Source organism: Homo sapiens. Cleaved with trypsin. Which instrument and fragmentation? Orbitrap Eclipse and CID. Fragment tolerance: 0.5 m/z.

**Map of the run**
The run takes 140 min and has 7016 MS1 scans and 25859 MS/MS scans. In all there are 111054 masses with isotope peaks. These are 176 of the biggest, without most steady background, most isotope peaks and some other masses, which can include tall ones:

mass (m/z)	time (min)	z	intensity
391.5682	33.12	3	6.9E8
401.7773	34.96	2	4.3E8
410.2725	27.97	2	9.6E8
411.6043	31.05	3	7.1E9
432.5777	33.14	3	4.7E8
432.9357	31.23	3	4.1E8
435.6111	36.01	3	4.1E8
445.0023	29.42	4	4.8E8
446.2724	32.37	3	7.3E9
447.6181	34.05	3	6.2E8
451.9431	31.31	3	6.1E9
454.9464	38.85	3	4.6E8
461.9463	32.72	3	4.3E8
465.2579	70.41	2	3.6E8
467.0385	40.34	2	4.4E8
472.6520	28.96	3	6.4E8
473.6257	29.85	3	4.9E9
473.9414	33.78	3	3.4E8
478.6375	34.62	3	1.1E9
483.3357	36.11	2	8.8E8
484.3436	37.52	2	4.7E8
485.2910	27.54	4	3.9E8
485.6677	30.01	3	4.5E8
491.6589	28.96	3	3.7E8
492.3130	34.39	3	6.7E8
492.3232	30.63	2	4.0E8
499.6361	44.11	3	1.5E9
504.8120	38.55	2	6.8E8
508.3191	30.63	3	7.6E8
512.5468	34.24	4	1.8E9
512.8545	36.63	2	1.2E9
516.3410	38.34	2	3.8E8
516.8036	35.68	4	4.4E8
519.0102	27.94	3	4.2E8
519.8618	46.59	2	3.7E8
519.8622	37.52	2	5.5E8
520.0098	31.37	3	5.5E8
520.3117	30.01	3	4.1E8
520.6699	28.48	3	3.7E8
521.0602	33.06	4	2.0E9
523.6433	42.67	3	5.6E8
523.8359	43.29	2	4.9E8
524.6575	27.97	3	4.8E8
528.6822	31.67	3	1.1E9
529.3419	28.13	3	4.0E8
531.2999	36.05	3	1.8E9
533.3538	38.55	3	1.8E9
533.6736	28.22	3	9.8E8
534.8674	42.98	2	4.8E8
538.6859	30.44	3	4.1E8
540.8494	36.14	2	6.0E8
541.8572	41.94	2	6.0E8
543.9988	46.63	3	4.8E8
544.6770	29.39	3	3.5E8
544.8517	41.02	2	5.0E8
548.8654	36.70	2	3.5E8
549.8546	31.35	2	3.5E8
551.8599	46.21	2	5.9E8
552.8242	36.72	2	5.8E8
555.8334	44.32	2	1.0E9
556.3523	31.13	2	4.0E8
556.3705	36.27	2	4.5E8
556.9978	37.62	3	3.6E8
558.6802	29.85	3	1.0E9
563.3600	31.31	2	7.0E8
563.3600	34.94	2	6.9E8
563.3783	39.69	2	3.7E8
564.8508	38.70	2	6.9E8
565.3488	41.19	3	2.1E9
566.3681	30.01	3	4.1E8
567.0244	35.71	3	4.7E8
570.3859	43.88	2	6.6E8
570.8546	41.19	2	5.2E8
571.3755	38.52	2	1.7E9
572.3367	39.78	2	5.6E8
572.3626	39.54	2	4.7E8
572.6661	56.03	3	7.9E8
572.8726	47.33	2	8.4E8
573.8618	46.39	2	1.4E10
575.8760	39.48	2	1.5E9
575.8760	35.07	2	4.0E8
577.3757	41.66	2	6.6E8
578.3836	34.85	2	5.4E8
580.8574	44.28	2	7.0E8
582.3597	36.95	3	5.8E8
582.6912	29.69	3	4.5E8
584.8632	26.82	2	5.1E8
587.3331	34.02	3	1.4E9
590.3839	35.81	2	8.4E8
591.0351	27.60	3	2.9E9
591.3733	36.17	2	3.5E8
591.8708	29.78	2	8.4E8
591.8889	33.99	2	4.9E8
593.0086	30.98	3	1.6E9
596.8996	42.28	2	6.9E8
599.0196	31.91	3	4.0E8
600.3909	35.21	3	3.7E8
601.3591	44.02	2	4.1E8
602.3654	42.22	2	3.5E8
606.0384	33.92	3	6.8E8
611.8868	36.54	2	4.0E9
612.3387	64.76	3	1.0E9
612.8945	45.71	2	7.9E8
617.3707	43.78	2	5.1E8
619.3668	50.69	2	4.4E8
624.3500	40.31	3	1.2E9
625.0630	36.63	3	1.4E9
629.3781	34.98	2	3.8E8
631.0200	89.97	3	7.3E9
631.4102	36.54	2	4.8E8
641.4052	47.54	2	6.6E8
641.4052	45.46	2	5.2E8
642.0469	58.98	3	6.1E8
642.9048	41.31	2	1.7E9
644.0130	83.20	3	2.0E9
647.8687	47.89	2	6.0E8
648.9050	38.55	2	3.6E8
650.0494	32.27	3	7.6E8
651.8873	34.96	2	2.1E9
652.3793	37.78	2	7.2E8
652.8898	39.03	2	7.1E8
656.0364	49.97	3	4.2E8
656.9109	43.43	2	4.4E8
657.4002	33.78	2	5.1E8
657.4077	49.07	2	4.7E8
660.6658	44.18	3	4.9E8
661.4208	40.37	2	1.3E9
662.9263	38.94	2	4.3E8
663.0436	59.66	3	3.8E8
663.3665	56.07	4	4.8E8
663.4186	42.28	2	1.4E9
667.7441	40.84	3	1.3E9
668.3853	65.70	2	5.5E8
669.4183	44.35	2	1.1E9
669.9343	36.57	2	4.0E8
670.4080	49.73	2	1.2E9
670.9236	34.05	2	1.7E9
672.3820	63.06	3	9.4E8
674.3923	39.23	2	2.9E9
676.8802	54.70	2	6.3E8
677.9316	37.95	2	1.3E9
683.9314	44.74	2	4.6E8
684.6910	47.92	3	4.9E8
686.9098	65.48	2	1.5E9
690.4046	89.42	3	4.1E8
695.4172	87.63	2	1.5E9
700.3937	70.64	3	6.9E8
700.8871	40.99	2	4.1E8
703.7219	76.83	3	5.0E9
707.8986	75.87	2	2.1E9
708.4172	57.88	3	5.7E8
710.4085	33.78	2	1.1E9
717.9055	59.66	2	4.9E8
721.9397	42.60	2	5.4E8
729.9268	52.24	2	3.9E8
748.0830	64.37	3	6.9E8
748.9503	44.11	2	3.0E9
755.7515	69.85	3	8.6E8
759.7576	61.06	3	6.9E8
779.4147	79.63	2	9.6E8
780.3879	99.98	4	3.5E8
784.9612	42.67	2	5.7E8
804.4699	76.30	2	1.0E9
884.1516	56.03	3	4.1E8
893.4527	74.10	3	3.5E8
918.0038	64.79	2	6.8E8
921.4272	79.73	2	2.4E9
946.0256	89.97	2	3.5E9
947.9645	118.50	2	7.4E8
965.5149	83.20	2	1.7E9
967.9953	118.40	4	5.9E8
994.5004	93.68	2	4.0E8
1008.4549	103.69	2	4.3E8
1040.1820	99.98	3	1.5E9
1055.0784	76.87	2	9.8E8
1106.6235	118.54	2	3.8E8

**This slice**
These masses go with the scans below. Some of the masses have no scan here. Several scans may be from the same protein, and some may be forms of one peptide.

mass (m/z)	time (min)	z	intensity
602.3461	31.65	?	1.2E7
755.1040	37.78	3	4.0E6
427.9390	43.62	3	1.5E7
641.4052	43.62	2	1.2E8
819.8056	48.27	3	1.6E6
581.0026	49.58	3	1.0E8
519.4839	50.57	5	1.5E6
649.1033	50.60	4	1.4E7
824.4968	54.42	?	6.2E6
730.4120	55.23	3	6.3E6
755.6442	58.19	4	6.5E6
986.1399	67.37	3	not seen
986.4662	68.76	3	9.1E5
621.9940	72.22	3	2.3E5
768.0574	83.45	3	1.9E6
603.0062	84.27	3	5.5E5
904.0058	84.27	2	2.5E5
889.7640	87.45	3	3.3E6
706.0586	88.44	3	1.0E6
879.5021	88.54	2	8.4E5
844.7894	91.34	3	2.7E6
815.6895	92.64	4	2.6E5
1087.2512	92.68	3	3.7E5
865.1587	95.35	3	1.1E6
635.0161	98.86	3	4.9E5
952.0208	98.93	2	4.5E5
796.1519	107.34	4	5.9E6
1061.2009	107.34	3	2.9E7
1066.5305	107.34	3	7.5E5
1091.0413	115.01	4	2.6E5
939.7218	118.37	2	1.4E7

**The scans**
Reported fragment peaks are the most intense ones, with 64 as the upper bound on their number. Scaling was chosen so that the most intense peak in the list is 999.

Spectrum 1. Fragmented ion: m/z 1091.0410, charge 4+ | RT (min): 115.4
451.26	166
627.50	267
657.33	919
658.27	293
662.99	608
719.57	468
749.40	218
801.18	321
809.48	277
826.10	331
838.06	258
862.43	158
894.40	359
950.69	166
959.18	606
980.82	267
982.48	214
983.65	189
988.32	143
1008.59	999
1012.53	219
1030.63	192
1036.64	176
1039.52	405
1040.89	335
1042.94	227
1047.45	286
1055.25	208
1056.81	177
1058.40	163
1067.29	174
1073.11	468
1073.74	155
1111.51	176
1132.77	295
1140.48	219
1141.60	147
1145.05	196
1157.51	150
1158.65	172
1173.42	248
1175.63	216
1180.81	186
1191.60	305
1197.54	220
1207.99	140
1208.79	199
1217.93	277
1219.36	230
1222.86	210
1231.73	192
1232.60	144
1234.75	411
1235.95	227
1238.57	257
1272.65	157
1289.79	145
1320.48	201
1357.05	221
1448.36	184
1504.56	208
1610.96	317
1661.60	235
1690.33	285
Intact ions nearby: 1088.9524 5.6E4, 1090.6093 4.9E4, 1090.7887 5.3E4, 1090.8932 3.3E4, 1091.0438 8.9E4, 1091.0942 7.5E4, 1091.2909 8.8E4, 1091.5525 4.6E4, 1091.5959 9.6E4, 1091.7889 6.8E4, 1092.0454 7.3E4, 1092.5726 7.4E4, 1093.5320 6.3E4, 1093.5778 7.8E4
Candidates, best first:
#1 [TMTpro]-HQALQEELAIYWSSMEELDQTAQTLTGPEVPEQQR picked at isotope +1 (prob. 85%)
#2 none of these (prob. 15%)
Protein: Spectrin beta chain, non-erythrocytic 5 (SPTBN5, Q9NRC6)
Annotation: 657.33 [y5], 982.48 [y8], 1039.52 [y9], 662.99 [b9 2+], 719.57 [b10 2+], 801.18 [b11 2+], 894.40 [b12 2+], 1175.63 [b17 2+], 1289.79 [b19 2+], 1661.60 [b26 2+], 1690.33 [b27 2+], 1191.60 [y21-H2O 2+], 627.50 [b8 2+ or y11 2+], 1140.48 [y10 or b7], 1610.96 [y28 2+ or b25 2+], 658.27 [y5 13C]

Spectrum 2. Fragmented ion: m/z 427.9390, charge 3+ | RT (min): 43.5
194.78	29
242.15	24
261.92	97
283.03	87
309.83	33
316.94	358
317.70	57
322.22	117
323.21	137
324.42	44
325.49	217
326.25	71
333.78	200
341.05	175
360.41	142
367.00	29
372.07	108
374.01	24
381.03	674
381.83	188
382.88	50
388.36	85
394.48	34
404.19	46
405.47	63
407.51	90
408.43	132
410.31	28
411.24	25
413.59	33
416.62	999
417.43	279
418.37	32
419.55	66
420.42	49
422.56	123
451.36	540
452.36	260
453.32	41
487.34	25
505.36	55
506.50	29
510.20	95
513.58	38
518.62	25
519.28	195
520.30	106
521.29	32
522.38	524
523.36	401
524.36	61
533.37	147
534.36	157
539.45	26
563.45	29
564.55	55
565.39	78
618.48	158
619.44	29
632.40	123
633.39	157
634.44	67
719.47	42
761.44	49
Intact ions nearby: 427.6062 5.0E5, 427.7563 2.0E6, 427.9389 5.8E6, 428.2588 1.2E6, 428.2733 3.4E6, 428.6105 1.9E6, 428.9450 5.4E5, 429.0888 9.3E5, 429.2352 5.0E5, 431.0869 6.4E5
Candidates, best first:
#1 [TMTpro]-DVLGAAK[TMTpro] (prob. 95%)
Protein: Probable ATP-dependent RNA helicase DDX10 (DDX10, Q13206)
Annotation: 451.36 [y1], 522.38 [y2], 261.92 [y2 2+], 519.28 [b2], 632.40 [b3], 381.03 [b5 2+], 416.62 [b6 2+], 407.51 [b6-H2O 2+], 316.94 [b3 2+ or y4-H2O 2+]

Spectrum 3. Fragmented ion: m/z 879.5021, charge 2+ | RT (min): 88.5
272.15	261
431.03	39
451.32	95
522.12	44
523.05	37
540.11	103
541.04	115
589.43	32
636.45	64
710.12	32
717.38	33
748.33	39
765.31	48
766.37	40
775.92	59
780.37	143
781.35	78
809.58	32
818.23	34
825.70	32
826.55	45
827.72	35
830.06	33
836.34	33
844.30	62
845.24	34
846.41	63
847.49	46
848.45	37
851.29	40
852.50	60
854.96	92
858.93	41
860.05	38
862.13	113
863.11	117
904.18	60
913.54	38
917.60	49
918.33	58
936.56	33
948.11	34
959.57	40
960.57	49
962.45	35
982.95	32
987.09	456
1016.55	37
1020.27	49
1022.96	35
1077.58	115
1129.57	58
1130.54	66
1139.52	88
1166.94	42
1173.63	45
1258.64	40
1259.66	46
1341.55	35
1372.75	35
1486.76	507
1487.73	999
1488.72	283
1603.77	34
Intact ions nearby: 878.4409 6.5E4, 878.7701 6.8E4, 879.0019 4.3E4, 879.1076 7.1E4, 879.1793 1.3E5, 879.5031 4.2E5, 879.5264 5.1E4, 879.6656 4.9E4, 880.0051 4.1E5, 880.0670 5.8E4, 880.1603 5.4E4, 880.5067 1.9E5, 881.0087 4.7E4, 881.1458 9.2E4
Candidates, best first:
#1 [TMTpro]-LGLEELGIELDPR (prob. 70%)
#2 none of these (prob. 30%)
Protein: Dihydrolipoyl dehydrogenase, mitochondrial (DLD, P09622), if the peptide is right
Annotation: 272.15 [y2], 717.38 [b4], 846.41 [b5], 959.57 [b6], 1016.55 [b7], 1129.57 [b8], 1258.64 [b9], 1486.76 [b11]

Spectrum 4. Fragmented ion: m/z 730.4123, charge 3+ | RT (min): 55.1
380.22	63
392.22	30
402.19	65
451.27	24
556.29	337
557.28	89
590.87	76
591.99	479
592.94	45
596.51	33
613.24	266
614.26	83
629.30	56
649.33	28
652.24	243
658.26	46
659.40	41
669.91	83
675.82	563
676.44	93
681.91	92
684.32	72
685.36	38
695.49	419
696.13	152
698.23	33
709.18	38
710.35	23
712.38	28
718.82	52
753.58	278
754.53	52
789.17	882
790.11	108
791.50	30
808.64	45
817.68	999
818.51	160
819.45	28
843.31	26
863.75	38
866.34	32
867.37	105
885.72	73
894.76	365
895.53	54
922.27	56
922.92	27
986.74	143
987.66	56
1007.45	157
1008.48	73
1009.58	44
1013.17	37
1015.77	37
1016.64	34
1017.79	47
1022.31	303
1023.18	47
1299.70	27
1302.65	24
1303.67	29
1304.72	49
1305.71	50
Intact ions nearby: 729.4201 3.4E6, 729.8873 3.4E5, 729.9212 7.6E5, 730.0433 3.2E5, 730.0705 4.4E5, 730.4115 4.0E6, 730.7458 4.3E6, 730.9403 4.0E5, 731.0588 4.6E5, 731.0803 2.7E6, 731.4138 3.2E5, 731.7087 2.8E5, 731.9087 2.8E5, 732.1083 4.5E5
Candidates, best first:
#1 [TMTpro]-K[TMTpro]VQFAPPEAGPGPSAQ (prob. 99%)
Protein: Arrestin-C (ARR3, P36575)
Annotation: 402.19 [y4], 556.29 [y6], 613.24 [y7], 684.32 [y8], 1007.45 [y11], 591.99 [b5 2+], 753.58 [b8 2+], 789.17 [b9 2+], 817.68 [b10 2+], 894.76 [b12 2+], 986.74 [b14 2+], 1022.31 [b15 2+], 557.28 [y6 13C], 614.26 [y7 13C], 685.36 [y8 13C], 1008.48 [y11 13C]

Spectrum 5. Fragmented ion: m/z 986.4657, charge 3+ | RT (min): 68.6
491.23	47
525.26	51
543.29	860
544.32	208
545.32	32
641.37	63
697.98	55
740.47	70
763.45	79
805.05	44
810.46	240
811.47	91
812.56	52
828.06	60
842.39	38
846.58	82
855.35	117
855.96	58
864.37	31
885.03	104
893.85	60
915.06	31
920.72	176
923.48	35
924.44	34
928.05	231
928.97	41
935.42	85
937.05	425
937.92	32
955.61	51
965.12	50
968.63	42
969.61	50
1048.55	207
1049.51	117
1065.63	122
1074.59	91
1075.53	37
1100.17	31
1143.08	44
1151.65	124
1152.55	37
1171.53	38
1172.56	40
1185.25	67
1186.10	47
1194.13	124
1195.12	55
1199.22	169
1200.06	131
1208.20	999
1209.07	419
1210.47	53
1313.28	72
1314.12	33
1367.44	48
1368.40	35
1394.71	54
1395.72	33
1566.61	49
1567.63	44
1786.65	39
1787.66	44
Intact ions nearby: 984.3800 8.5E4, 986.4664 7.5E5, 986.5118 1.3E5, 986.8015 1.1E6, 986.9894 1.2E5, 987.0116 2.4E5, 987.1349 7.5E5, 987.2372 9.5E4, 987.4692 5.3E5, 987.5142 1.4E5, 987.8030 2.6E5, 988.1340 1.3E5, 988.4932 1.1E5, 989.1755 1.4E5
Candidates, best first:
#1 [TMTpro]-WSGQTAIC[Carbamidomethyl]DN[Deamidated]GAGYC[Carbamidomethyl]SNPGIPIGTR (prob. 70%)
#2 none of these (prob. 30%)
Protein: Complement factor B (CFB, P00751), if the peptide is right
Annotation: 543.29 [y5], 810.46 [y8], 1171.53 [y11], 955.61 [y18 2+], 491.23 [b1], 763.45 [b4], 864.37 [b5], 935.42 [b6], 1048.55 [b7], 1566.61 [b12], 1786.65 [b14], 893.85 [b14 2+], 1074.59 [b17 2+], 1151.65 [b19 2+], 1208.20 [b20 2+], 1313.28 [b22 2+], 525.26 [y5-H2O], 885.03 [b14-H2O 2+], 1065.63 [b17-H2O 2+], 1199.22 [b20-H2O 2+], 544.32 [y5 13C], 811.47 [y8 13C], 1049.51 [b7 13C], 1567.63 [b12 13C], 1787.66 [b14 13C]

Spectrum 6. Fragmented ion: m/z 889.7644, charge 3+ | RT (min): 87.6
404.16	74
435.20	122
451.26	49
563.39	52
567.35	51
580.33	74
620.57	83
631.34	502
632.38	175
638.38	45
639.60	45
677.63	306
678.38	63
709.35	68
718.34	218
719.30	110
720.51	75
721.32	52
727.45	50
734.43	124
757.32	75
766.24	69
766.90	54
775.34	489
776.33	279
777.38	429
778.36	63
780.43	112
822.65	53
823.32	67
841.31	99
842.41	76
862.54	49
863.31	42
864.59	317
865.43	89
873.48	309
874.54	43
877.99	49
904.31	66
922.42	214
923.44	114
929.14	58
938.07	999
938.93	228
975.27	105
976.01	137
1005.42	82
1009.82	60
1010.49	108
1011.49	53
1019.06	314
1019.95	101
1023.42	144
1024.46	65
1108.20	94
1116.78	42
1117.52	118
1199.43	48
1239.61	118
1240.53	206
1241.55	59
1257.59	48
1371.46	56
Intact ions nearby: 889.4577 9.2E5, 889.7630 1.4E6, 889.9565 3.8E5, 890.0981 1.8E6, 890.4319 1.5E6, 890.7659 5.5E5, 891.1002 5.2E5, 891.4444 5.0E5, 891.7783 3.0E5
Candidates, best first:
#1 [TMTpro]-VYAAATEDMDC[Carbamidomethyl]LTFGSPVLM[Oxidation]R (prob. 99%)
Protein: Flap endonuclease 1 (FEN1, P39748)
Annotation: 435.20 [y3], 631.34 [y5], 718.34 [y6], 775.34 [y7], 922.42 [y8], 1023.42 [y9], 404.16 [b1], 567.35 [b2], 638.38 [b3], 709.35 [b4], 780.43 [b5], 1010.49 [b7], 1371.46 [b10], 766.24 [b11 2+], 873.48 [b13 2+], 975.27 [b15 2+], 1019.06 [b16 2+], 1117.52 [b18 2+], 1005.42 [y9-H2O], 864.59 [b13-H2O 2+], 938.07 [b14-H2O 2+], 1108.20 [b18-H2O 2+], 632.38 [y5 13C], 719.30 [y6 13C], 776.33 [y7 13C], 923.44 [y8 13C], 1011.49 [b7 13C], 1024.46 [y9 13C]

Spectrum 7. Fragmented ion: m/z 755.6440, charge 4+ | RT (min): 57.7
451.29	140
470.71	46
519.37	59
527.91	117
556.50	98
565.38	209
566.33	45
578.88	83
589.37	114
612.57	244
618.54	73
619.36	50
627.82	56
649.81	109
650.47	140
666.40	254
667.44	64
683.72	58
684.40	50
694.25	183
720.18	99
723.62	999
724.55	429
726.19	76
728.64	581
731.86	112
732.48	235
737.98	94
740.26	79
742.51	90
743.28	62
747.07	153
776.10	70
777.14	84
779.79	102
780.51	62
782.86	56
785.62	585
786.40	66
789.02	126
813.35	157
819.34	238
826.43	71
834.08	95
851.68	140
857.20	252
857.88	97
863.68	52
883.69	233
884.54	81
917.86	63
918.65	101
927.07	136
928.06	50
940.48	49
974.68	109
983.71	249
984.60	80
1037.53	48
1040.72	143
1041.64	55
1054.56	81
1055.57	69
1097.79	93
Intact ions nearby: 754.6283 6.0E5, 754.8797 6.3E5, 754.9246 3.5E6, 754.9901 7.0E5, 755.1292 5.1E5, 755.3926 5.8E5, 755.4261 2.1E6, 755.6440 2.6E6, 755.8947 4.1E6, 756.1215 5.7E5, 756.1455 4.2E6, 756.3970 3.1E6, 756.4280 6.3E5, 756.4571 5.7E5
Candidates, best first:
#1 [TMTpro]-EVHYHGEPISVNVSINNC[Carbamidomethyl]TNK[TMTpro] (prob. 99%)
Protein: Arrestin-C (ARR3, P36575)
Annotation: 451.29 [y1], 565.38 [y2], 666.40 [y3], 826.43 [y4], 940.48 [y5], 470.71 [y5 2+], 1054.56 [y6], 527.91 [y6 2+], 578.88 [b7 2+], 777.14 [b11 2+], 834.08 [b12 2+], 556.50 [b12 3+], 883.69 [b13 2+], 927.07 [b14 2+], 983.71 [b15 2+], 1040.72 [b16 2+], 694.25 [b16 3+], 1097.79 [b17 2+], 785.62 [b18 3+], 1037.53 [y6-NH3], 974.68 [b15-H2O 2+], 566.33 [y2 13C], 667.44 [y3 13C], 1055.57 [y6 13C]

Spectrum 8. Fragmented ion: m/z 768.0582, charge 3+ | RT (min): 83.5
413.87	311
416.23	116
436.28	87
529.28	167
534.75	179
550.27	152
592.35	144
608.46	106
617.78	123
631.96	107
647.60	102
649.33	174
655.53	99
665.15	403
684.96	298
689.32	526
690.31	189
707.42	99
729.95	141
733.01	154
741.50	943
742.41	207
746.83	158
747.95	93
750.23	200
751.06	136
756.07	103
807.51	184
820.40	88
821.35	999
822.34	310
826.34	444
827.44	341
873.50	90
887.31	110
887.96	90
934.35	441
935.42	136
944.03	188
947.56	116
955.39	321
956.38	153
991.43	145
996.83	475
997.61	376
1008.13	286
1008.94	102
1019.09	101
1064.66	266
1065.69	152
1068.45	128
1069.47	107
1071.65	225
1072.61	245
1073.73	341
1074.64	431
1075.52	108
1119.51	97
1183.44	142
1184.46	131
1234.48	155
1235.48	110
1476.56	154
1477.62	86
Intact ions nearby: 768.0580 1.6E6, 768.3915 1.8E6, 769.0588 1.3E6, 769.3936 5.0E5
Candidates, best first:
#1 [TMTpro]-MNVGDLGQDLEHC[Carbamidomethyl]LQLR (prob. 99%)
Protein: Spectrin beta chain, non-erythrocytic 5 (SPTBN5, Q9NRC6)
Annotation: 416.23 [y3], 529.28 [y4], 689.32 [y5], 826.34 [y6], 413.87 [y6 2+], 955.39 [y7], 1068.45 [y8], 534.75 [y8 2+], 1183.44 [y9], 592.35 [y9 2+], 684.96 [y11 2+], 741.50 [y12 2+], 436.28 [b1], 550.27 [b2], 649.33 [b3], 821.35 [b5], 991.43 [b7], 1119.51 [b8], 1234.48 [b9], 617.78 [b9 2+], 1476.56 [b11], 807.51 [b12 2+], 887.31 [b13 2+], 944.03 [b14 2+], 1008.13 [b15 2+], 1064.66 [b16 2+], 729.95 [b11-H2O 2+], 934.35 [b6 or y16 2+], 690.31 [y5 13C], 822.34 [b5 13C], 956.38 [y7 13C], 1069.47 [y8 13C], 1184.46 [y9 13C], 1235.48 [b9 13C], 1477.62 [b11 13C]

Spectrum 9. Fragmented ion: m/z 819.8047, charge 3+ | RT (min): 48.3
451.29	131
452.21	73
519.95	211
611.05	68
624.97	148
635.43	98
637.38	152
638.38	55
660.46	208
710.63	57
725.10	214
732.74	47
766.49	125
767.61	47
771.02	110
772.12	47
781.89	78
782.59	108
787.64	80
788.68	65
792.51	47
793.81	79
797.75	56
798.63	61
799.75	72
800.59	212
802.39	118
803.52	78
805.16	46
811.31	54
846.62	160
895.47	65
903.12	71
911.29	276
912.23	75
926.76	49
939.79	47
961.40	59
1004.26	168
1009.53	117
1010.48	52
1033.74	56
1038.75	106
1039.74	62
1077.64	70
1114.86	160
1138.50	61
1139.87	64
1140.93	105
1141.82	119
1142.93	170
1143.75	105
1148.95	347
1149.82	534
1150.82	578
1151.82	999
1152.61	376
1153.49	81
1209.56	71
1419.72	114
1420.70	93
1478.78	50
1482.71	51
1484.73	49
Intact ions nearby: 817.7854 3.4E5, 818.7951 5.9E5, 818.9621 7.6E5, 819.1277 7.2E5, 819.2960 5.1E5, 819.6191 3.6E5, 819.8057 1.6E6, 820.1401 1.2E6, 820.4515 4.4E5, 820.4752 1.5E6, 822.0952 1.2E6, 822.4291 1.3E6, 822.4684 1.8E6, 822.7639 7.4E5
Candidates, best first:
#1 [TMTpro]-SLTK[TMTpro]PLAENEEGEK[TMTpro] (prob. 99%)
Protein: Protein FAM114A2 (FAM114A2, Q9NRY5)
Annotation: 451.29 [y1], 637.38 [y3], 766.49 [y4], 895.47 [y5], 1009.53 [y6], 1138.50 [y7], 1209.56 [y8], 1419.72 [y10], 710.63 [y10 2+], 926.76 [y11 2+], 1033.74 [y13 2+], 1038.75 [b4], 519.95 [b4 2+], 624.97 [b6 2+], 660.46 [b7 2+], 725.10 [b8 2+], 781.89 [b9 2+], 846.62 [b10 2+], 911.29 [b11 2+], 1004.26 [b13 2+], 638.38 [y3 13C], 767.61 [y4 13C], 1010.48 [y6 13C], 1039.74 [b4 13C], 1420.70 [y10 13C]

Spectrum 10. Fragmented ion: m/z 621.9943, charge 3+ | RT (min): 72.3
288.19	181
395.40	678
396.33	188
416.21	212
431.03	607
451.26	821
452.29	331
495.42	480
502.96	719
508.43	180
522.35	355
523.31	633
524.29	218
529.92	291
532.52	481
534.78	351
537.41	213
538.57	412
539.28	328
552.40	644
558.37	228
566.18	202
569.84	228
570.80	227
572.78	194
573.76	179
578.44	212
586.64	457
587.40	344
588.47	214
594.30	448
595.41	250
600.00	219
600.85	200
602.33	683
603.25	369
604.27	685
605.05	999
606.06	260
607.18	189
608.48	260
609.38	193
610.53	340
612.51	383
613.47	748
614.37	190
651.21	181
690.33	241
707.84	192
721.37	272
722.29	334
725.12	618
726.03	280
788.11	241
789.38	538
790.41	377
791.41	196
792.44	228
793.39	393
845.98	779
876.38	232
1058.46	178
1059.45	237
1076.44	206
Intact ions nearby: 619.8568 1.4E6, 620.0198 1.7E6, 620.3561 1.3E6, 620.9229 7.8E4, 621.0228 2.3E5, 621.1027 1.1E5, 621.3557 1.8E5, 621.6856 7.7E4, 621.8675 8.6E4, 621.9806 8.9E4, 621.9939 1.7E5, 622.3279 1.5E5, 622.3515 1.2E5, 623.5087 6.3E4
Candidates, best first:
#1 [TMTpro]-QQEVAESWWQLR (prob. 99%)
Protein: Spectrin beta chain, non-erythrocytic 5 (SPTBN5, Q9NRC6)
Annotation: 288.19 [y2], 416.21 [y3], 602.33 [y4], 502.96 [y7 2+], 538.57 [y8 2+], 690.33 [b3], 495.42 [b6 2+], 1076.44 [b7], 539.28 [b7 2+], 725.12 [b9 2+], 789.38 [b4 or b10 2+], 1058.46 [b7-H2O or y8-NH3]

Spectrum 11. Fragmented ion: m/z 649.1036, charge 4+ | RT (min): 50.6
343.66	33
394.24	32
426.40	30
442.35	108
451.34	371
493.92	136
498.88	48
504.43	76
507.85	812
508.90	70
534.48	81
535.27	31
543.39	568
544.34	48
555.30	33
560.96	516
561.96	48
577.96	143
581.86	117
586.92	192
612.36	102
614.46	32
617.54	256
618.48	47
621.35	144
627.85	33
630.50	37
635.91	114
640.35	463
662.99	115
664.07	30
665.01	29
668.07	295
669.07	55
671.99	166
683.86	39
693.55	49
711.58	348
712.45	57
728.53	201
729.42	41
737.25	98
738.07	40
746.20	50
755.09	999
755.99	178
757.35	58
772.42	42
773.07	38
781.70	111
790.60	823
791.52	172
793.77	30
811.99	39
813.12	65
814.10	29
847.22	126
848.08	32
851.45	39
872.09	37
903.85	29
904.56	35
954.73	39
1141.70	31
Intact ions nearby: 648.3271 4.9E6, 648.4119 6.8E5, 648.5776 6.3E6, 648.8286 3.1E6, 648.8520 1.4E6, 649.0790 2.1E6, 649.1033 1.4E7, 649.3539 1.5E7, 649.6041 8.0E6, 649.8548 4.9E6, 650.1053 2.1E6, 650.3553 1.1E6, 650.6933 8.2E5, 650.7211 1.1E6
Candidates, best first:
#1 [TMTpro]-HEDTNLASSTIIRPGMDK[TMTpro] (prob. 99%)
Protein: Arrestin-C (ARR3, P36575)
Annotation: 451.34 [y1], 851.45 [y5], 560.96 [y7 2+], 617.54 [y8 2+], 668.07 [y9 2+], 711.58 [y10 2+], 755.09 [y11 2+], 790.60 [y12 2+], 847.22 [y13 2+], 954.73 [y15 2+], 442.35 [b1], 507.85 [b6 2+], 586.92 [b8 2+], 630.50 [b9 2+], 872.09 [b13 2+], 581.86 [b13 3+], 781.70 [y12-H2O 2+], 621.35 [b9-H2O 2+], 671.99 [b10-H2O 2+], 728.53 [b11-H2O 2+], 543.39 [a2 or b7 2+], 737.25 [b11 2+ or y4-NH3]

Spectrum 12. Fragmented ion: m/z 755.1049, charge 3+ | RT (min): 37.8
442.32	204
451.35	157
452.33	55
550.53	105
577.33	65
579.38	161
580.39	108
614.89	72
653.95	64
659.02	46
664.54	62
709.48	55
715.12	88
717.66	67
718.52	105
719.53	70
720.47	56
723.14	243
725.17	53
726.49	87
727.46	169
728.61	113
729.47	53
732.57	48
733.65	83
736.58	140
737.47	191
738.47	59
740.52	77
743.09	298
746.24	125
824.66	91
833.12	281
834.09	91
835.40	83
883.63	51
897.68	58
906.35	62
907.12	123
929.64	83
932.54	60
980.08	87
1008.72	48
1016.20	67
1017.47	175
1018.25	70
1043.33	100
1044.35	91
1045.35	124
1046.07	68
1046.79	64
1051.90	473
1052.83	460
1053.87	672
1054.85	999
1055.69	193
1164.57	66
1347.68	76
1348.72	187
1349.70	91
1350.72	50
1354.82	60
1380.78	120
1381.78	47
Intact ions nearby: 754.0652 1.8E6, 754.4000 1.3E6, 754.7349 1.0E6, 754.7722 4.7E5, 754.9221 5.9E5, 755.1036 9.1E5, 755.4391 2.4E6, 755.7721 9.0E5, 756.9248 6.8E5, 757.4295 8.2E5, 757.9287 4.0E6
Candidates, best first:
#1 [TMTpro]-TSNEVTVETDK[TMTpro]K[TMTpro] (prob. 99%)
Protein: Protein FAM114A2 (FAM114A2, Q9NRY5)
Annotation: 451.35 [y1], 883.63 [y2], 442.32 [y2 2+], 550.53 [y4 2+], 664.54 [y6 2+], 715.12 [y7 2+], 929.64 [y11 2+], 736.58 [b4], 835.40 [b5], 1164.57 [b8], 1380.78 [b10], 907.12 [b11 2+], 718.52 [b4-H2O], 579.38 [a3], 452.33 [y1 13C], 1381.78 [b10 13C]

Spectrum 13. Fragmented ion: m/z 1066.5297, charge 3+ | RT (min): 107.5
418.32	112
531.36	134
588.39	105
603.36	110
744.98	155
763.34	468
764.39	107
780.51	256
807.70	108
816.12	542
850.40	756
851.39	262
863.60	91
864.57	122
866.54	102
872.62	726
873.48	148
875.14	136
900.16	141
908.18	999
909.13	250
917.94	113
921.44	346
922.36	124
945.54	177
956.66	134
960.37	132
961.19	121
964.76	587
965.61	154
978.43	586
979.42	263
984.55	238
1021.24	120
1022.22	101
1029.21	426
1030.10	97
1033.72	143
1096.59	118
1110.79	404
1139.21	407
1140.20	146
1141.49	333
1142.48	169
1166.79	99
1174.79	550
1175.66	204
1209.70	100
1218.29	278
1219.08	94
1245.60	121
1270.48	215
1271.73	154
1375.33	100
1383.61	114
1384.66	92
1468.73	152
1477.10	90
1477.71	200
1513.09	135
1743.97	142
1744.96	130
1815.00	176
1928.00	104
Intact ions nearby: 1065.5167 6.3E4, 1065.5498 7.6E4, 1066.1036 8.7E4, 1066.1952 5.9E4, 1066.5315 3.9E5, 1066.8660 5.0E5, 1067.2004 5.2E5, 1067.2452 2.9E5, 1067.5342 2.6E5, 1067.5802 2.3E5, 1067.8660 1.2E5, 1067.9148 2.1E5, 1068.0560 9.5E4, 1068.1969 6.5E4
Candidates, best first:
#1 [TMTpro]-ILGP[Oxidation]GAGEMVNEAALALEYGASC[Carbamidomethyl]EDIAR (prob. 55%)
#2 [TMTpro]-ILGPGAGEM[Oxidation]VNEAALALEYGASC[Carbamidomethyl]EDIAR (prob. 35%)
The fragments leave the site open.
Protein: Dihydrolipoyl dehydrogenase, mitochondrial (DLD, P09622)
Annotation for the first candidate: 603.36 [y5], 763.34 [y6], 850.40 [y7], 921.44 [y8], 978.43 [y9], 1141.49 [y10], 1270.48 [y11], 1383.61 [y12], 418.32 [b1], 531.36 [b2], 588.39 [b3], 1245.60 [b10], 744.98 [b12 2+], 780.51 [b13 2+], 816.12 [b14 2+], 1743.97 [b15], 872.62 [b15 2+], 1815.00 [b16], 908.18 [b16 2+], 1928.00 [b17], 964.76 [b17 2+], 1029.21 [b18 2+], 1110.79 [b19 2+], 1139.21 [b20 2+], 1174.79 [b21 2+], 1218.29 [b22 2+], 1477.10 [b26 2+], 960.37 [y9-H2O], 863.60 [b15-H2O 2+], 764.39 [y6 13C], 851.39 [y7 13C], 922.36 [y8 13C], 979.42 [y9 13C], 1142.48 [y10 13C], 1384.66 [y12 13C], 1744.96 [b15 13C]

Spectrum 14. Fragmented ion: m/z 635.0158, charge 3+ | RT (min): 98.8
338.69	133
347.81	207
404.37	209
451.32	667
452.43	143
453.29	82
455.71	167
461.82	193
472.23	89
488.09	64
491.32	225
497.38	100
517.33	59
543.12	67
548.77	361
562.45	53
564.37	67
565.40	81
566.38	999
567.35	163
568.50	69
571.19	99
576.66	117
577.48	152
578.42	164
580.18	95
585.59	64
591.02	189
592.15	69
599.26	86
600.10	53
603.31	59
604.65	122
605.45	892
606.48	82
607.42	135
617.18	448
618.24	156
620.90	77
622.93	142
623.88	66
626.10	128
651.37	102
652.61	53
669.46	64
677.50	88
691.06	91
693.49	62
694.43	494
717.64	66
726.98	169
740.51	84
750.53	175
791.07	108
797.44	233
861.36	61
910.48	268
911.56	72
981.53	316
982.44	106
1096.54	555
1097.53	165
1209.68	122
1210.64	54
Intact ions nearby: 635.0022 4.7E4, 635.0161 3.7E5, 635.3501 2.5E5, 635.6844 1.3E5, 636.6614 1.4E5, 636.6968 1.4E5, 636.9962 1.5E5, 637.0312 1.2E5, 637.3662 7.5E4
Candidates, best first:
#1 [TMTpro]-VLC[Trioxidation]ELADLQDK[TMTpro] (prob. 85%)
#2 none of these (prob. 15%)
Protein: T-complex protein 1 subunit alpha (TCP1, P17987)
Annotation: 451.32 [y1], 566.38 [y2], 694.43 [y3], 347.81 [y3 2+], 461.82 [y5 2+], 497.38 [y6 2+], 750.53 [y10 2+], 517.33 [b2], 797.44 [b4], 910.48 [b5], 455.71 [b5 2+], 981.53 [b6], 491.32 [b6 2+], 1096.54 [b7], 548.77 [b7 2+], 1209.68 [b8], 605.45 [b8 2+], 669.46 [b9 2+], 726.98 [b10 2+], 404.37 [b1 or y4 2+], 452.43 [y1 13C], 567.35 [y2 13C], 911.56 [b5 13C], 982.44 [b6 13C], 1097.53 [b7 13C], 1210.64 [b8 13C]

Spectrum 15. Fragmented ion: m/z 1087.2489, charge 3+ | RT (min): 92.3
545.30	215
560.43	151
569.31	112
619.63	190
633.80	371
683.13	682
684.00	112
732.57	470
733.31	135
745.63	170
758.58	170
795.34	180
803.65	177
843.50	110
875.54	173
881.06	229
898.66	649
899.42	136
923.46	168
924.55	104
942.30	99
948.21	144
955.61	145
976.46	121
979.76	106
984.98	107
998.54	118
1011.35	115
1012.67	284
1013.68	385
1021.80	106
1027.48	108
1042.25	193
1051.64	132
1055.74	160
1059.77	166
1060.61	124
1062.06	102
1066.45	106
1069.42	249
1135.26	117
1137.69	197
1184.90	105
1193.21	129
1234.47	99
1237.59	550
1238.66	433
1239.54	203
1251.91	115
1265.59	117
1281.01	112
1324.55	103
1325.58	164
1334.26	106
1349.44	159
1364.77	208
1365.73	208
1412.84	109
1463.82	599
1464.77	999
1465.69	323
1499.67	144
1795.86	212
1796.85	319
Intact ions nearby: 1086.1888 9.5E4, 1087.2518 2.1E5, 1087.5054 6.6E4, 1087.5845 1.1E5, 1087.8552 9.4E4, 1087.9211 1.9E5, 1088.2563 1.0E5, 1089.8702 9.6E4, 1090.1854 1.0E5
Candidates, best first:
#1 [TMTpro]-DLYVQTLQVVPAESSSPQ[Deamidated]GPLTVLQER (prob. 90%)
Protein: Arrestin-C (ARR3, P36575)
Annotation: 545.30 [y4], 955.61 [y8], 1012.67 [y9], 1238.66 [y11], 1325.58 [y12], 1412.84 [y13], 1499.67 [y14], 1796.85 [y17], 898.66 [y17 2+], 1062.06 [y20 2+], 795.34 [b4], 923.46 [b5], 1137.69 [b7], 1265.59 [b8], 1364.77 [b9], 683.13 [b9 2+], 1463.82 [b10], 732.57 [b10 2+], 881.06 [b13 2+], 1349.44 [b23-H2O 2+], 1239.54 [y11 13C], 1365.73 [b9 13C]

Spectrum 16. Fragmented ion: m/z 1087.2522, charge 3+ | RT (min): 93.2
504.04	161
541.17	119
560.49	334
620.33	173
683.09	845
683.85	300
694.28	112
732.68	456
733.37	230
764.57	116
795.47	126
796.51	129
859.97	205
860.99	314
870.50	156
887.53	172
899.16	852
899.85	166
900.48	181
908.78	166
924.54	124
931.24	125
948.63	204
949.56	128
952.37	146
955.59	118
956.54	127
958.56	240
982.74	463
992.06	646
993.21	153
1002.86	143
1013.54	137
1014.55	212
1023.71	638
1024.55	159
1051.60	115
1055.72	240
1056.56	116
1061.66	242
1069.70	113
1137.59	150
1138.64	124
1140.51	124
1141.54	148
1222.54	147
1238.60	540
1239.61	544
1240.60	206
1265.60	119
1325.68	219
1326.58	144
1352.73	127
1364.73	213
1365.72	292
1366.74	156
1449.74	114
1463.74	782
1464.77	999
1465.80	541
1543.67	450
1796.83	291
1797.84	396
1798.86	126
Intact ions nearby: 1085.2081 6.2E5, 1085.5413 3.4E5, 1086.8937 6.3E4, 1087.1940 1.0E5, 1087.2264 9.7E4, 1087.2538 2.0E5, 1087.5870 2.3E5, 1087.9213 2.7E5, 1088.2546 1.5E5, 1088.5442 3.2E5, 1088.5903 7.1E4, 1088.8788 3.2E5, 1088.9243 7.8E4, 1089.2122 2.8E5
Same precursor as scan 15. A modification may sit on another residue here, which would move the fragments between the two sites. The peaks in common include that scan's b4, b7, b8, b9, b10, y11, y12 and y17.
Candidates, best first:
#1 [TMTpro]-DLYVQTLQVVPAESSSPQGPLTVLQ[Deamidated]ER (prob. 75%)
#2 [TMTpro]-DLYVQTLQVVPAESSSPQ[Deamidated]GPLTVLQER (prob. 5%)
#3 none of these (prob. 20%)
The fragments leave the site open.
Protein: Arrestin-C (ARR3, P36575), if the peptide is right
Annotation for the first candidate: 956.54 [y8], 1013.54 [y9], 1141.54 [y10], 1238.60 [y11], 1325.68 [y12], 1796.83 [y17], 899.16 [y17 2+], 948.63 [y18 2+], 795.47 [b4], 1137.59 [b7], 1265.60 [b8], 1364.73 [b9], 1463.74 [b10], 924.54 [b14 2+], 1543.67 [b26 2+], 1138.64 [b7 13C], 1326.58 [y12 13C], 1797.84 [y17 13C]

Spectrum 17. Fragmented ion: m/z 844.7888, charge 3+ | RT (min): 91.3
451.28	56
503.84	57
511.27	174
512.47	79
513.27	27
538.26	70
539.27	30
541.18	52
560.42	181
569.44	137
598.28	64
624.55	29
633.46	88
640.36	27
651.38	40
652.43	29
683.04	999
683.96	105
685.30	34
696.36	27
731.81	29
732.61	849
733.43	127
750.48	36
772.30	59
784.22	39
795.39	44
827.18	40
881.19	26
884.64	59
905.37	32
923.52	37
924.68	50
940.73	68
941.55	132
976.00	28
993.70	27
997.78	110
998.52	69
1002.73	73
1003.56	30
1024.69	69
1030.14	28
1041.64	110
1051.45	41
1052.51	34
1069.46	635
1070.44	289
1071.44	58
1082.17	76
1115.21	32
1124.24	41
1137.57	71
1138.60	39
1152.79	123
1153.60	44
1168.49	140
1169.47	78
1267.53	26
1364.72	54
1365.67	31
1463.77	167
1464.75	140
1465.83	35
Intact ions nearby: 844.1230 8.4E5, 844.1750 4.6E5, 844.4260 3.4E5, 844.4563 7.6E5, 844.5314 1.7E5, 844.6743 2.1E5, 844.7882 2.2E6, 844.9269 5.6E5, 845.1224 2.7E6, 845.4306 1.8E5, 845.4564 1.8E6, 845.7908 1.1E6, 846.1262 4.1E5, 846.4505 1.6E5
Relative to scan 15, this peptide measures about 727.38 Da lighter. Recurring here: that scan's b4, b5, b7, b9, b9 2+, b10 and b10 2+. Moved by the same mass: scan 15's y11 to 511.27 (y5 here), y12 to 598.28 (y6 here), y13 to 685.30 (y7 here), y14 to 772.30 (y8 here), y17 to 1069.46 (y11 here).
Candidates, best first:
#1 [TMTpro]-DLYVQTLQVVPAESSSPQGPL (prob. 99%)
Protein: Arrestin-C (ARR3, P36575)
Annotation: 511.27 [y5], 598.28 [y6], 685.30 [y7], 772.30 [y8], 1069.46 [y11], 1168.49 [y12], 1267.53 [y13], 696.36 [b3], 795.39 [b4], 923.52 [b5], 1137.57 [b7], 569.44 [b7 2+], 633.46 [b8 2+], 1364.72 [b9], 683.04 [b9 2+], 1463.77 [b10], 732.61 [b10 2+], 1152.79 [b19 2+], 512.47 [y5 13C], 1070.44 [y11 13C], 1138.60 [b7 13C], 1169.47 [y12 13C], 1365.67 [b9 13C], 1464.75 [b10 13C]

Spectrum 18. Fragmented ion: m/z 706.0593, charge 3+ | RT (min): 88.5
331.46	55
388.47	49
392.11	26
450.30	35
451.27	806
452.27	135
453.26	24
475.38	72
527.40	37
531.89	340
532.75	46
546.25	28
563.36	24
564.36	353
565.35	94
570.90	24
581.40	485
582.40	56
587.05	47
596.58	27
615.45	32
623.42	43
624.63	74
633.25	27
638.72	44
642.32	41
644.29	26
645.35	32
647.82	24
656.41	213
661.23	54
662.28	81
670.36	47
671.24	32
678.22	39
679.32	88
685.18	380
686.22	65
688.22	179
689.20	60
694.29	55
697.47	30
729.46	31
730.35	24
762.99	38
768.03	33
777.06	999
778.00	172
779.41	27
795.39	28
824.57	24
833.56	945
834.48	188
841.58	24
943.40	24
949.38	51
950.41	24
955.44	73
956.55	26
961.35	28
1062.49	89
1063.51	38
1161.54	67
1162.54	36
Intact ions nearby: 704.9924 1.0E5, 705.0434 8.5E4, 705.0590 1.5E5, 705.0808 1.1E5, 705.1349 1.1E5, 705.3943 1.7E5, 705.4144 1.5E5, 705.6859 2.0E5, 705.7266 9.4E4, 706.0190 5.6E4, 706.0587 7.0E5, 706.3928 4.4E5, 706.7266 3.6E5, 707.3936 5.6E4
Candidates, best first:
#1 [TMTpro]-AC[Carbamidomethyl]ANDLLVDEFLK[TMTpro] (prob. 90%)
Protein: Mitogen-activated protein kinase kinase kinase 5 (MAP3K5, Q99683)
Annotation: 451.27 [y1], 564.36 [y2], 955.44 [y5], 949.38 [b6], 1062.49 [b7], 531.89 [b7 2+], 1161.54 [b8], 581.40 [b8 2+], 777.06 [b11 2+], 833.56 [b12 2+], 452.27 [y1 13C], 565.35 [y2 13C], 950.41 [b6 13C], 956.55 [y5 13C], 1063.51 [b7 13C], 1162.54 [b8 13C]

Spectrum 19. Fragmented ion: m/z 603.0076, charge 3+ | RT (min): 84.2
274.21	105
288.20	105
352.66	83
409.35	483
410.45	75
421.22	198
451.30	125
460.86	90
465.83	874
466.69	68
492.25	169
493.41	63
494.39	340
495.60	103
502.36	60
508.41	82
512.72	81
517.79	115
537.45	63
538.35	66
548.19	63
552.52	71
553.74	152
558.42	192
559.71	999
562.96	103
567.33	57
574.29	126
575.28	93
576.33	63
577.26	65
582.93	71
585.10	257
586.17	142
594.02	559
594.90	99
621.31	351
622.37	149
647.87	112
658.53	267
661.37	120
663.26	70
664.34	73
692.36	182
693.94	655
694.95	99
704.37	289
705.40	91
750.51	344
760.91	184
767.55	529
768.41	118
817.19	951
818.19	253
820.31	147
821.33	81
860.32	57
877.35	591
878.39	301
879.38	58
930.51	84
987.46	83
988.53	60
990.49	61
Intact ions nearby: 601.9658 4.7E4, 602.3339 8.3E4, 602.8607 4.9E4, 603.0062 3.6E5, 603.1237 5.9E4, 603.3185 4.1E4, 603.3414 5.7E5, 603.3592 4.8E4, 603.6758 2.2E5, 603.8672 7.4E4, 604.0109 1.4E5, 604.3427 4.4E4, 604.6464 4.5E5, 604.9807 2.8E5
Candidates, best first:
#1 [TMTpro]-QAEALLGQAQ[Deamidated]AFVR (prob. 98%)
Protein: Spectrin beta chain, non-erythrocytic 5 (SPTBN5, Q9NRC6)
Annotation: 274.21 [y2], 421.22 [y3], 492.25 [y4], 621.31 [y5], 692.36 [y6], 820.31 [y7], 877.35 [y8], 990.49 [y9], 552.52 [y10 2+], 704.37 [b4], 409.35 [b5 2+], 930.51 [b6], 987.46 [b7], 494.39 [b7 2+], 558.42 [b8 2+], 594.02 [b9 2+], 658.53 [b10 2+], 693.94 [b11 2+], 767.55 [b12 2+], 817.19 [b13 2+], 493.41 [y4 13C], 622.37 [y5 13C], 705.40 [b4 13C], 821.33 [y7 13C], 878.39 [y8 13C], 988.53 [b7 13C]

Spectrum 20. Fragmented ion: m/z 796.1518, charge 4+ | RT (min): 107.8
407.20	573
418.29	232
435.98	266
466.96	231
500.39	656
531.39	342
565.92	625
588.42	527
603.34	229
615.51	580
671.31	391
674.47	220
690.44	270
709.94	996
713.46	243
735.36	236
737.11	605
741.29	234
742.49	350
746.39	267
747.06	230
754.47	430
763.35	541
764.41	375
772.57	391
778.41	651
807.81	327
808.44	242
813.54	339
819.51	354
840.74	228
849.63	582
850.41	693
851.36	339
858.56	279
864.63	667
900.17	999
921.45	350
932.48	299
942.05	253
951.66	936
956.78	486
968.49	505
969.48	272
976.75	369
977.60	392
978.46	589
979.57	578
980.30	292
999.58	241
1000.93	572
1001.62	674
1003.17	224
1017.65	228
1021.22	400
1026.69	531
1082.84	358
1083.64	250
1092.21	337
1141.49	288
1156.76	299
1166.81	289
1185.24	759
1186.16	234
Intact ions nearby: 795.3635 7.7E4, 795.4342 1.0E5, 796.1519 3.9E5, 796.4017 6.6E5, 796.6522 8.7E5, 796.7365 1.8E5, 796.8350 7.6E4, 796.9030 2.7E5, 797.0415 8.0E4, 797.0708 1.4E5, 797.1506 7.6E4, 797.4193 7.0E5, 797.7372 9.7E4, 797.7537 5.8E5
Candidates, best first:
#1 [TMTpro]-ILGPGAGEMVNEAALALEYGASC[Carbamidomethyl]EDIAR (prob. 99%)
Protein: Dihydrolipoyl dehydrogenase, mitochondrial (DLD, P09622)
Annotation: 603.34 [y5], 763.35 [y6], 850.41 [y7], 921.45 [y8], 978.46 [y9], 1141.49 [y10], 1026.69 [y19 2+], 1092.21 [y20 2+], 1156.76 [y21 2+], 1185.24 [y22 2+], 418.29 [b1], 531.39 [b2], 588.42 [b3], 742.49 [b5], 813.54 [b6], 435.98 [b7 2+], 999.58 [b8], 807.81 [b14 2+], 864.63 [b15 2+], 900.17 [b16 2+], 956.78 [b17 2+], 1021.22 [b18 2+], 1166.81 [b21 2+], 746.39 [y6-NH3], 1017.65 [y19-H2O 2+], 851.36 [y7 13C]

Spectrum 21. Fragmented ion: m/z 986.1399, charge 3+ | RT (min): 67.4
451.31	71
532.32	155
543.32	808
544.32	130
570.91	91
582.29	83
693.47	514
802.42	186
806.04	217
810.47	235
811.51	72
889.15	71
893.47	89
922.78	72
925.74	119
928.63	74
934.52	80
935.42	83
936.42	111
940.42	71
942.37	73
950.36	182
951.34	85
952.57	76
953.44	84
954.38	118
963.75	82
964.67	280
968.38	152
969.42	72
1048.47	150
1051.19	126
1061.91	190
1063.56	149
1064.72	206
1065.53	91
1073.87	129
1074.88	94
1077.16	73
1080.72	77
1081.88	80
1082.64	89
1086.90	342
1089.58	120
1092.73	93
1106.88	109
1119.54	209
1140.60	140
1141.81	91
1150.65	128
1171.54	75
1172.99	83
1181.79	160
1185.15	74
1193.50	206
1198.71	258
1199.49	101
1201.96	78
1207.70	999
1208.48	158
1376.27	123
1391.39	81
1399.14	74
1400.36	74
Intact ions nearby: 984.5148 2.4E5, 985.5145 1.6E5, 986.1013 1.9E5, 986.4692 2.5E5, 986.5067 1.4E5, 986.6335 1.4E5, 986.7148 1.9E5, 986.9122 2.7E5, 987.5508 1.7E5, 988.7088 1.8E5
Candidates, best first:
#1 [TMTpro]-WSGQTAIC[Carbamidomethyl]DNGAGYC[Carbamidomethyl]SNPGIPIGTR (prob. 90%)
Protein: Complement factor B (CFB, P00751)
Annotation: 543.32 [y5], 810.47 [y8], 1171.54 [y11], 935.42 [b6], 1048.47 [b7], 893.47 [b14 2+], 1073.87 [b17 2+], 1207.70 [b20 2+], 1198.71 [b20-H2O 2+], 544.32 [y5 13C], 811.51 [y8 13C]

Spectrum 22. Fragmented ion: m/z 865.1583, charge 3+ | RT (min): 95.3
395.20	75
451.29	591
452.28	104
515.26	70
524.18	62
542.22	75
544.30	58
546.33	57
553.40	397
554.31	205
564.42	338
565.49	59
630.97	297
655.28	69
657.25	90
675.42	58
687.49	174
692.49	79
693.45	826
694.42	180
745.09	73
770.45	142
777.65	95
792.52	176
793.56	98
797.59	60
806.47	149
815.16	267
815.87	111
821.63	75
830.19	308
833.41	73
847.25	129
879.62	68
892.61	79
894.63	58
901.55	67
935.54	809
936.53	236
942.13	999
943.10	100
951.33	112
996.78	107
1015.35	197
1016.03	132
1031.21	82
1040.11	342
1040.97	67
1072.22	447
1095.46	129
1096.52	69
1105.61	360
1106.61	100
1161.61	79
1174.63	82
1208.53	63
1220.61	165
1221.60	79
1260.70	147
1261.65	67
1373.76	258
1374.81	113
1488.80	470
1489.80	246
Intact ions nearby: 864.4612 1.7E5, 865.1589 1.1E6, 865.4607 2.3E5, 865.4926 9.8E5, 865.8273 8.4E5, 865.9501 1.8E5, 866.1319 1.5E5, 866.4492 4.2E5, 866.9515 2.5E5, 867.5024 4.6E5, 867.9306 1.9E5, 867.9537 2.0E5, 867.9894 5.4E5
Candidates, best first:
#1 [TMTpro]-QLFLEPEVLDPESVELK[TMTpro] (prob. 99%)
Protein: Flap endonuclease 1 (FEN1, P39748)
Annotation: 451.29 [y1], 564.42 [y2], 792.52 [y4], 879.62 [y5], 1105.61 [y7], 553.40 [y7 2+], 1220.61 [y8], 830.19 [y12 2+], 894.63 [y13 2+], 806.47 [b4], 935.54 [b5], 1161.61 [b7], 1260.70 [b8], 630.97 [b8 2+], 1373.76 [b9], 687.49 [b9 2+], 1488.80 [b10], 745.09 [b10 2+], 901.55 [b13 2+], 1072.22 [b16 2+], 892.61 [b13-H2O 2+], 693.45 [y3 or b3], 942.13 [b14-H2O 2+ or y14-H2O 2+], 951.33 [y14 2+ or b14 2+], 452.28 [y1 13C], 565.49 [y2 13C], 936.53 [b5 13C], 1106.61 [y7 13C], 1221.60 [y8 13C], 1261.65 [b8 13C], 1374.81 [b9 13C], 1489.80 [b10 13C]

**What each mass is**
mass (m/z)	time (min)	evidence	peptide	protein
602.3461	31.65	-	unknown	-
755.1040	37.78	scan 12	[TMTpro]-TSNEVTVETDK[TMTpro]K[TMTpro]	FAM114A2
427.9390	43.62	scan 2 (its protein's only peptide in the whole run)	[TMTpro]-DVLGAAK[TMTpro]	DDX10 (rests on one peptide)
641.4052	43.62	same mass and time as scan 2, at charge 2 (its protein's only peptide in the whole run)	[TMTpro]-DVLGAAK[TMTpro]	DDX10 (rests on one peptide)
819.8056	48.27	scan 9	[TMTpro]-SLTK[TMTpro]PLAENEEGEK[TMTpro]	FAM114A2
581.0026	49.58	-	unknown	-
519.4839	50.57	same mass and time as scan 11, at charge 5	[TMTpro]-HEDTNLASSTIIRPGMDK[TMTpro]	ARR3
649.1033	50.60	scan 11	[TMTpro]-HEDTNLASSTIIRPGMDK[TMTpro]	ARR3
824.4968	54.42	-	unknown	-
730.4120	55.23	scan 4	[TMTpro]-K[TMTpro]VQFAPPEAGPGPSAQ	ARR3
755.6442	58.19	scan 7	[TMTpro]-EVHYHGEPISVNVSINNC[Carbamidomethyl]TNK[TMTpro]	ARR3
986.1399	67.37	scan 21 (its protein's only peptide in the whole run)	[TMTpro]-WSGQTAIC[Carbamidomethyl]DNGAGYC[Carbamidomethyl]SNPGIPIGTR	CFB (rests on one peptide)
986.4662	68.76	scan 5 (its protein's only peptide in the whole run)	[TMTpro]-WSGQTAIC[Carbamidomethyl]DN[Deamidated]GAGYC[Carbamidomethyl]SNPGIPIGTR (uncertain)	CFB, if the peptide is right (rests on one peptide)
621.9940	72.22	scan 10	[TMTpro]-QQEVAESWWQLR	SPTBN5
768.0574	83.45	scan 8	[TMTpro]-MNVGDLGQDLEHC[Carbamidomethyl]LQLR	SPTBN5
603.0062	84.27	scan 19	[TMTpro]-QAEALLGQAQ[Deamidated]AFVR	SPTBN5
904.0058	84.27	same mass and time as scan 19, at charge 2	[TMTpro]-QAEALLGQAQ[Deamidated]AFVR	SPTBN5
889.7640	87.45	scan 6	[TMTpro]-VYAAATEDMDC[Carbamidomethyl]LTFGSPVLM[Oxidation]R	FEN1
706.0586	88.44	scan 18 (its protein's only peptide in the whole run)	[TMTpro]-AC[Carbamidomethyl]ANDLLVDEFLK[TMTpro]	MAP3K5 (rests on one peptide)
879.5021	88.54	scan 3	[TMTpro]-LGLEELGIELDPR (uncertain)	DLD, if the peptide is right
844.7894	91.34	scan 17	[TMTpro]-DLYVQTLQVVPAESSSPQGPL	ARR3
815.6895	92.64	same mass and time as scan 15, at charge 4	[TMTpro]-DLYVQTLQVVPAESSSPQ[Deamidated]GPLTVLQER	ARR3
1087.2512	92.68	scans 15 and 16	[TMTpro]-DLYVQTLQVVPAESSSPQ[Deamidated]GPLTVLQER	ARR3
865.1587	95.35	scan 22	[TMTpro]-QLFLEPEVLDPESVELK[TMTpro]	FEN1
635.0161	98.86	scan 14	[TMTpro]-VLC[Trioxidation]ELADLQDK[TMTpro]	TCP1
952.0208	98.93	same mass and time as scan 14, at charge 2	[TMTpro]-VLC[Trioxidation]ELADLQDK[TMTpro]	TCP1
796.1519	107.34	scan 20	[TMTpro]-ILGPGAGEMVNEAALALEYGASC[Carbamidomethyl]EDIAR	DLD
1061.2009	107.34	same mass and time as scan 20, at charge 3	[TMTpro]-ILGPGAGEMVNEAALALEYGASC[Carbamidomethyl]EDIAR	DLD
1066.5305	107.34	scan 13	[TMTpro]-ILGP[Oxidation]GAGEMVNEAALALEYGASC[Carbamidomethyl]EDIAR (site uncertain)	DLD
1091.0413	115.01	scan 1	[TMTpro]-HQALQEELAIYWSSMEELDQTAQTLTGPEVPEQQR picked at isotope +1	SPTBN5
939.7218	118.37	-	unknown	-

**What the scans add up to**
- Scans 1, 8, 10 and 19: 4 peptides of Spectrin beta chain, non-erythrocytic 5 (SPTBN5, Q9NRC6). These scans cover residues 1668-1702, 2278-2294, 2445-2456 and 2842-2855 of its 3674 residues.
- Scans 4, 7, 11, 15 and 17: 5 peptides of Arrestin-C (ARR3, P36575). These scans cover residues 74-100, 167-182, 203-223 and 292-309 of its 388 residues. Scan 16 may belong here too.
- Scans 6 and 22: 2 peptides of Flap endonuclease 1 (FEN1, P39748). These scans cover residues 172-192 and 281-297 of its 380 residues.
- Scans 9 and 12: 2 peptides of Protein FAM114A2 (FAM114A2, Q9NRY5). These scans cover residues 223-234 and 343-356 of its 505 residues.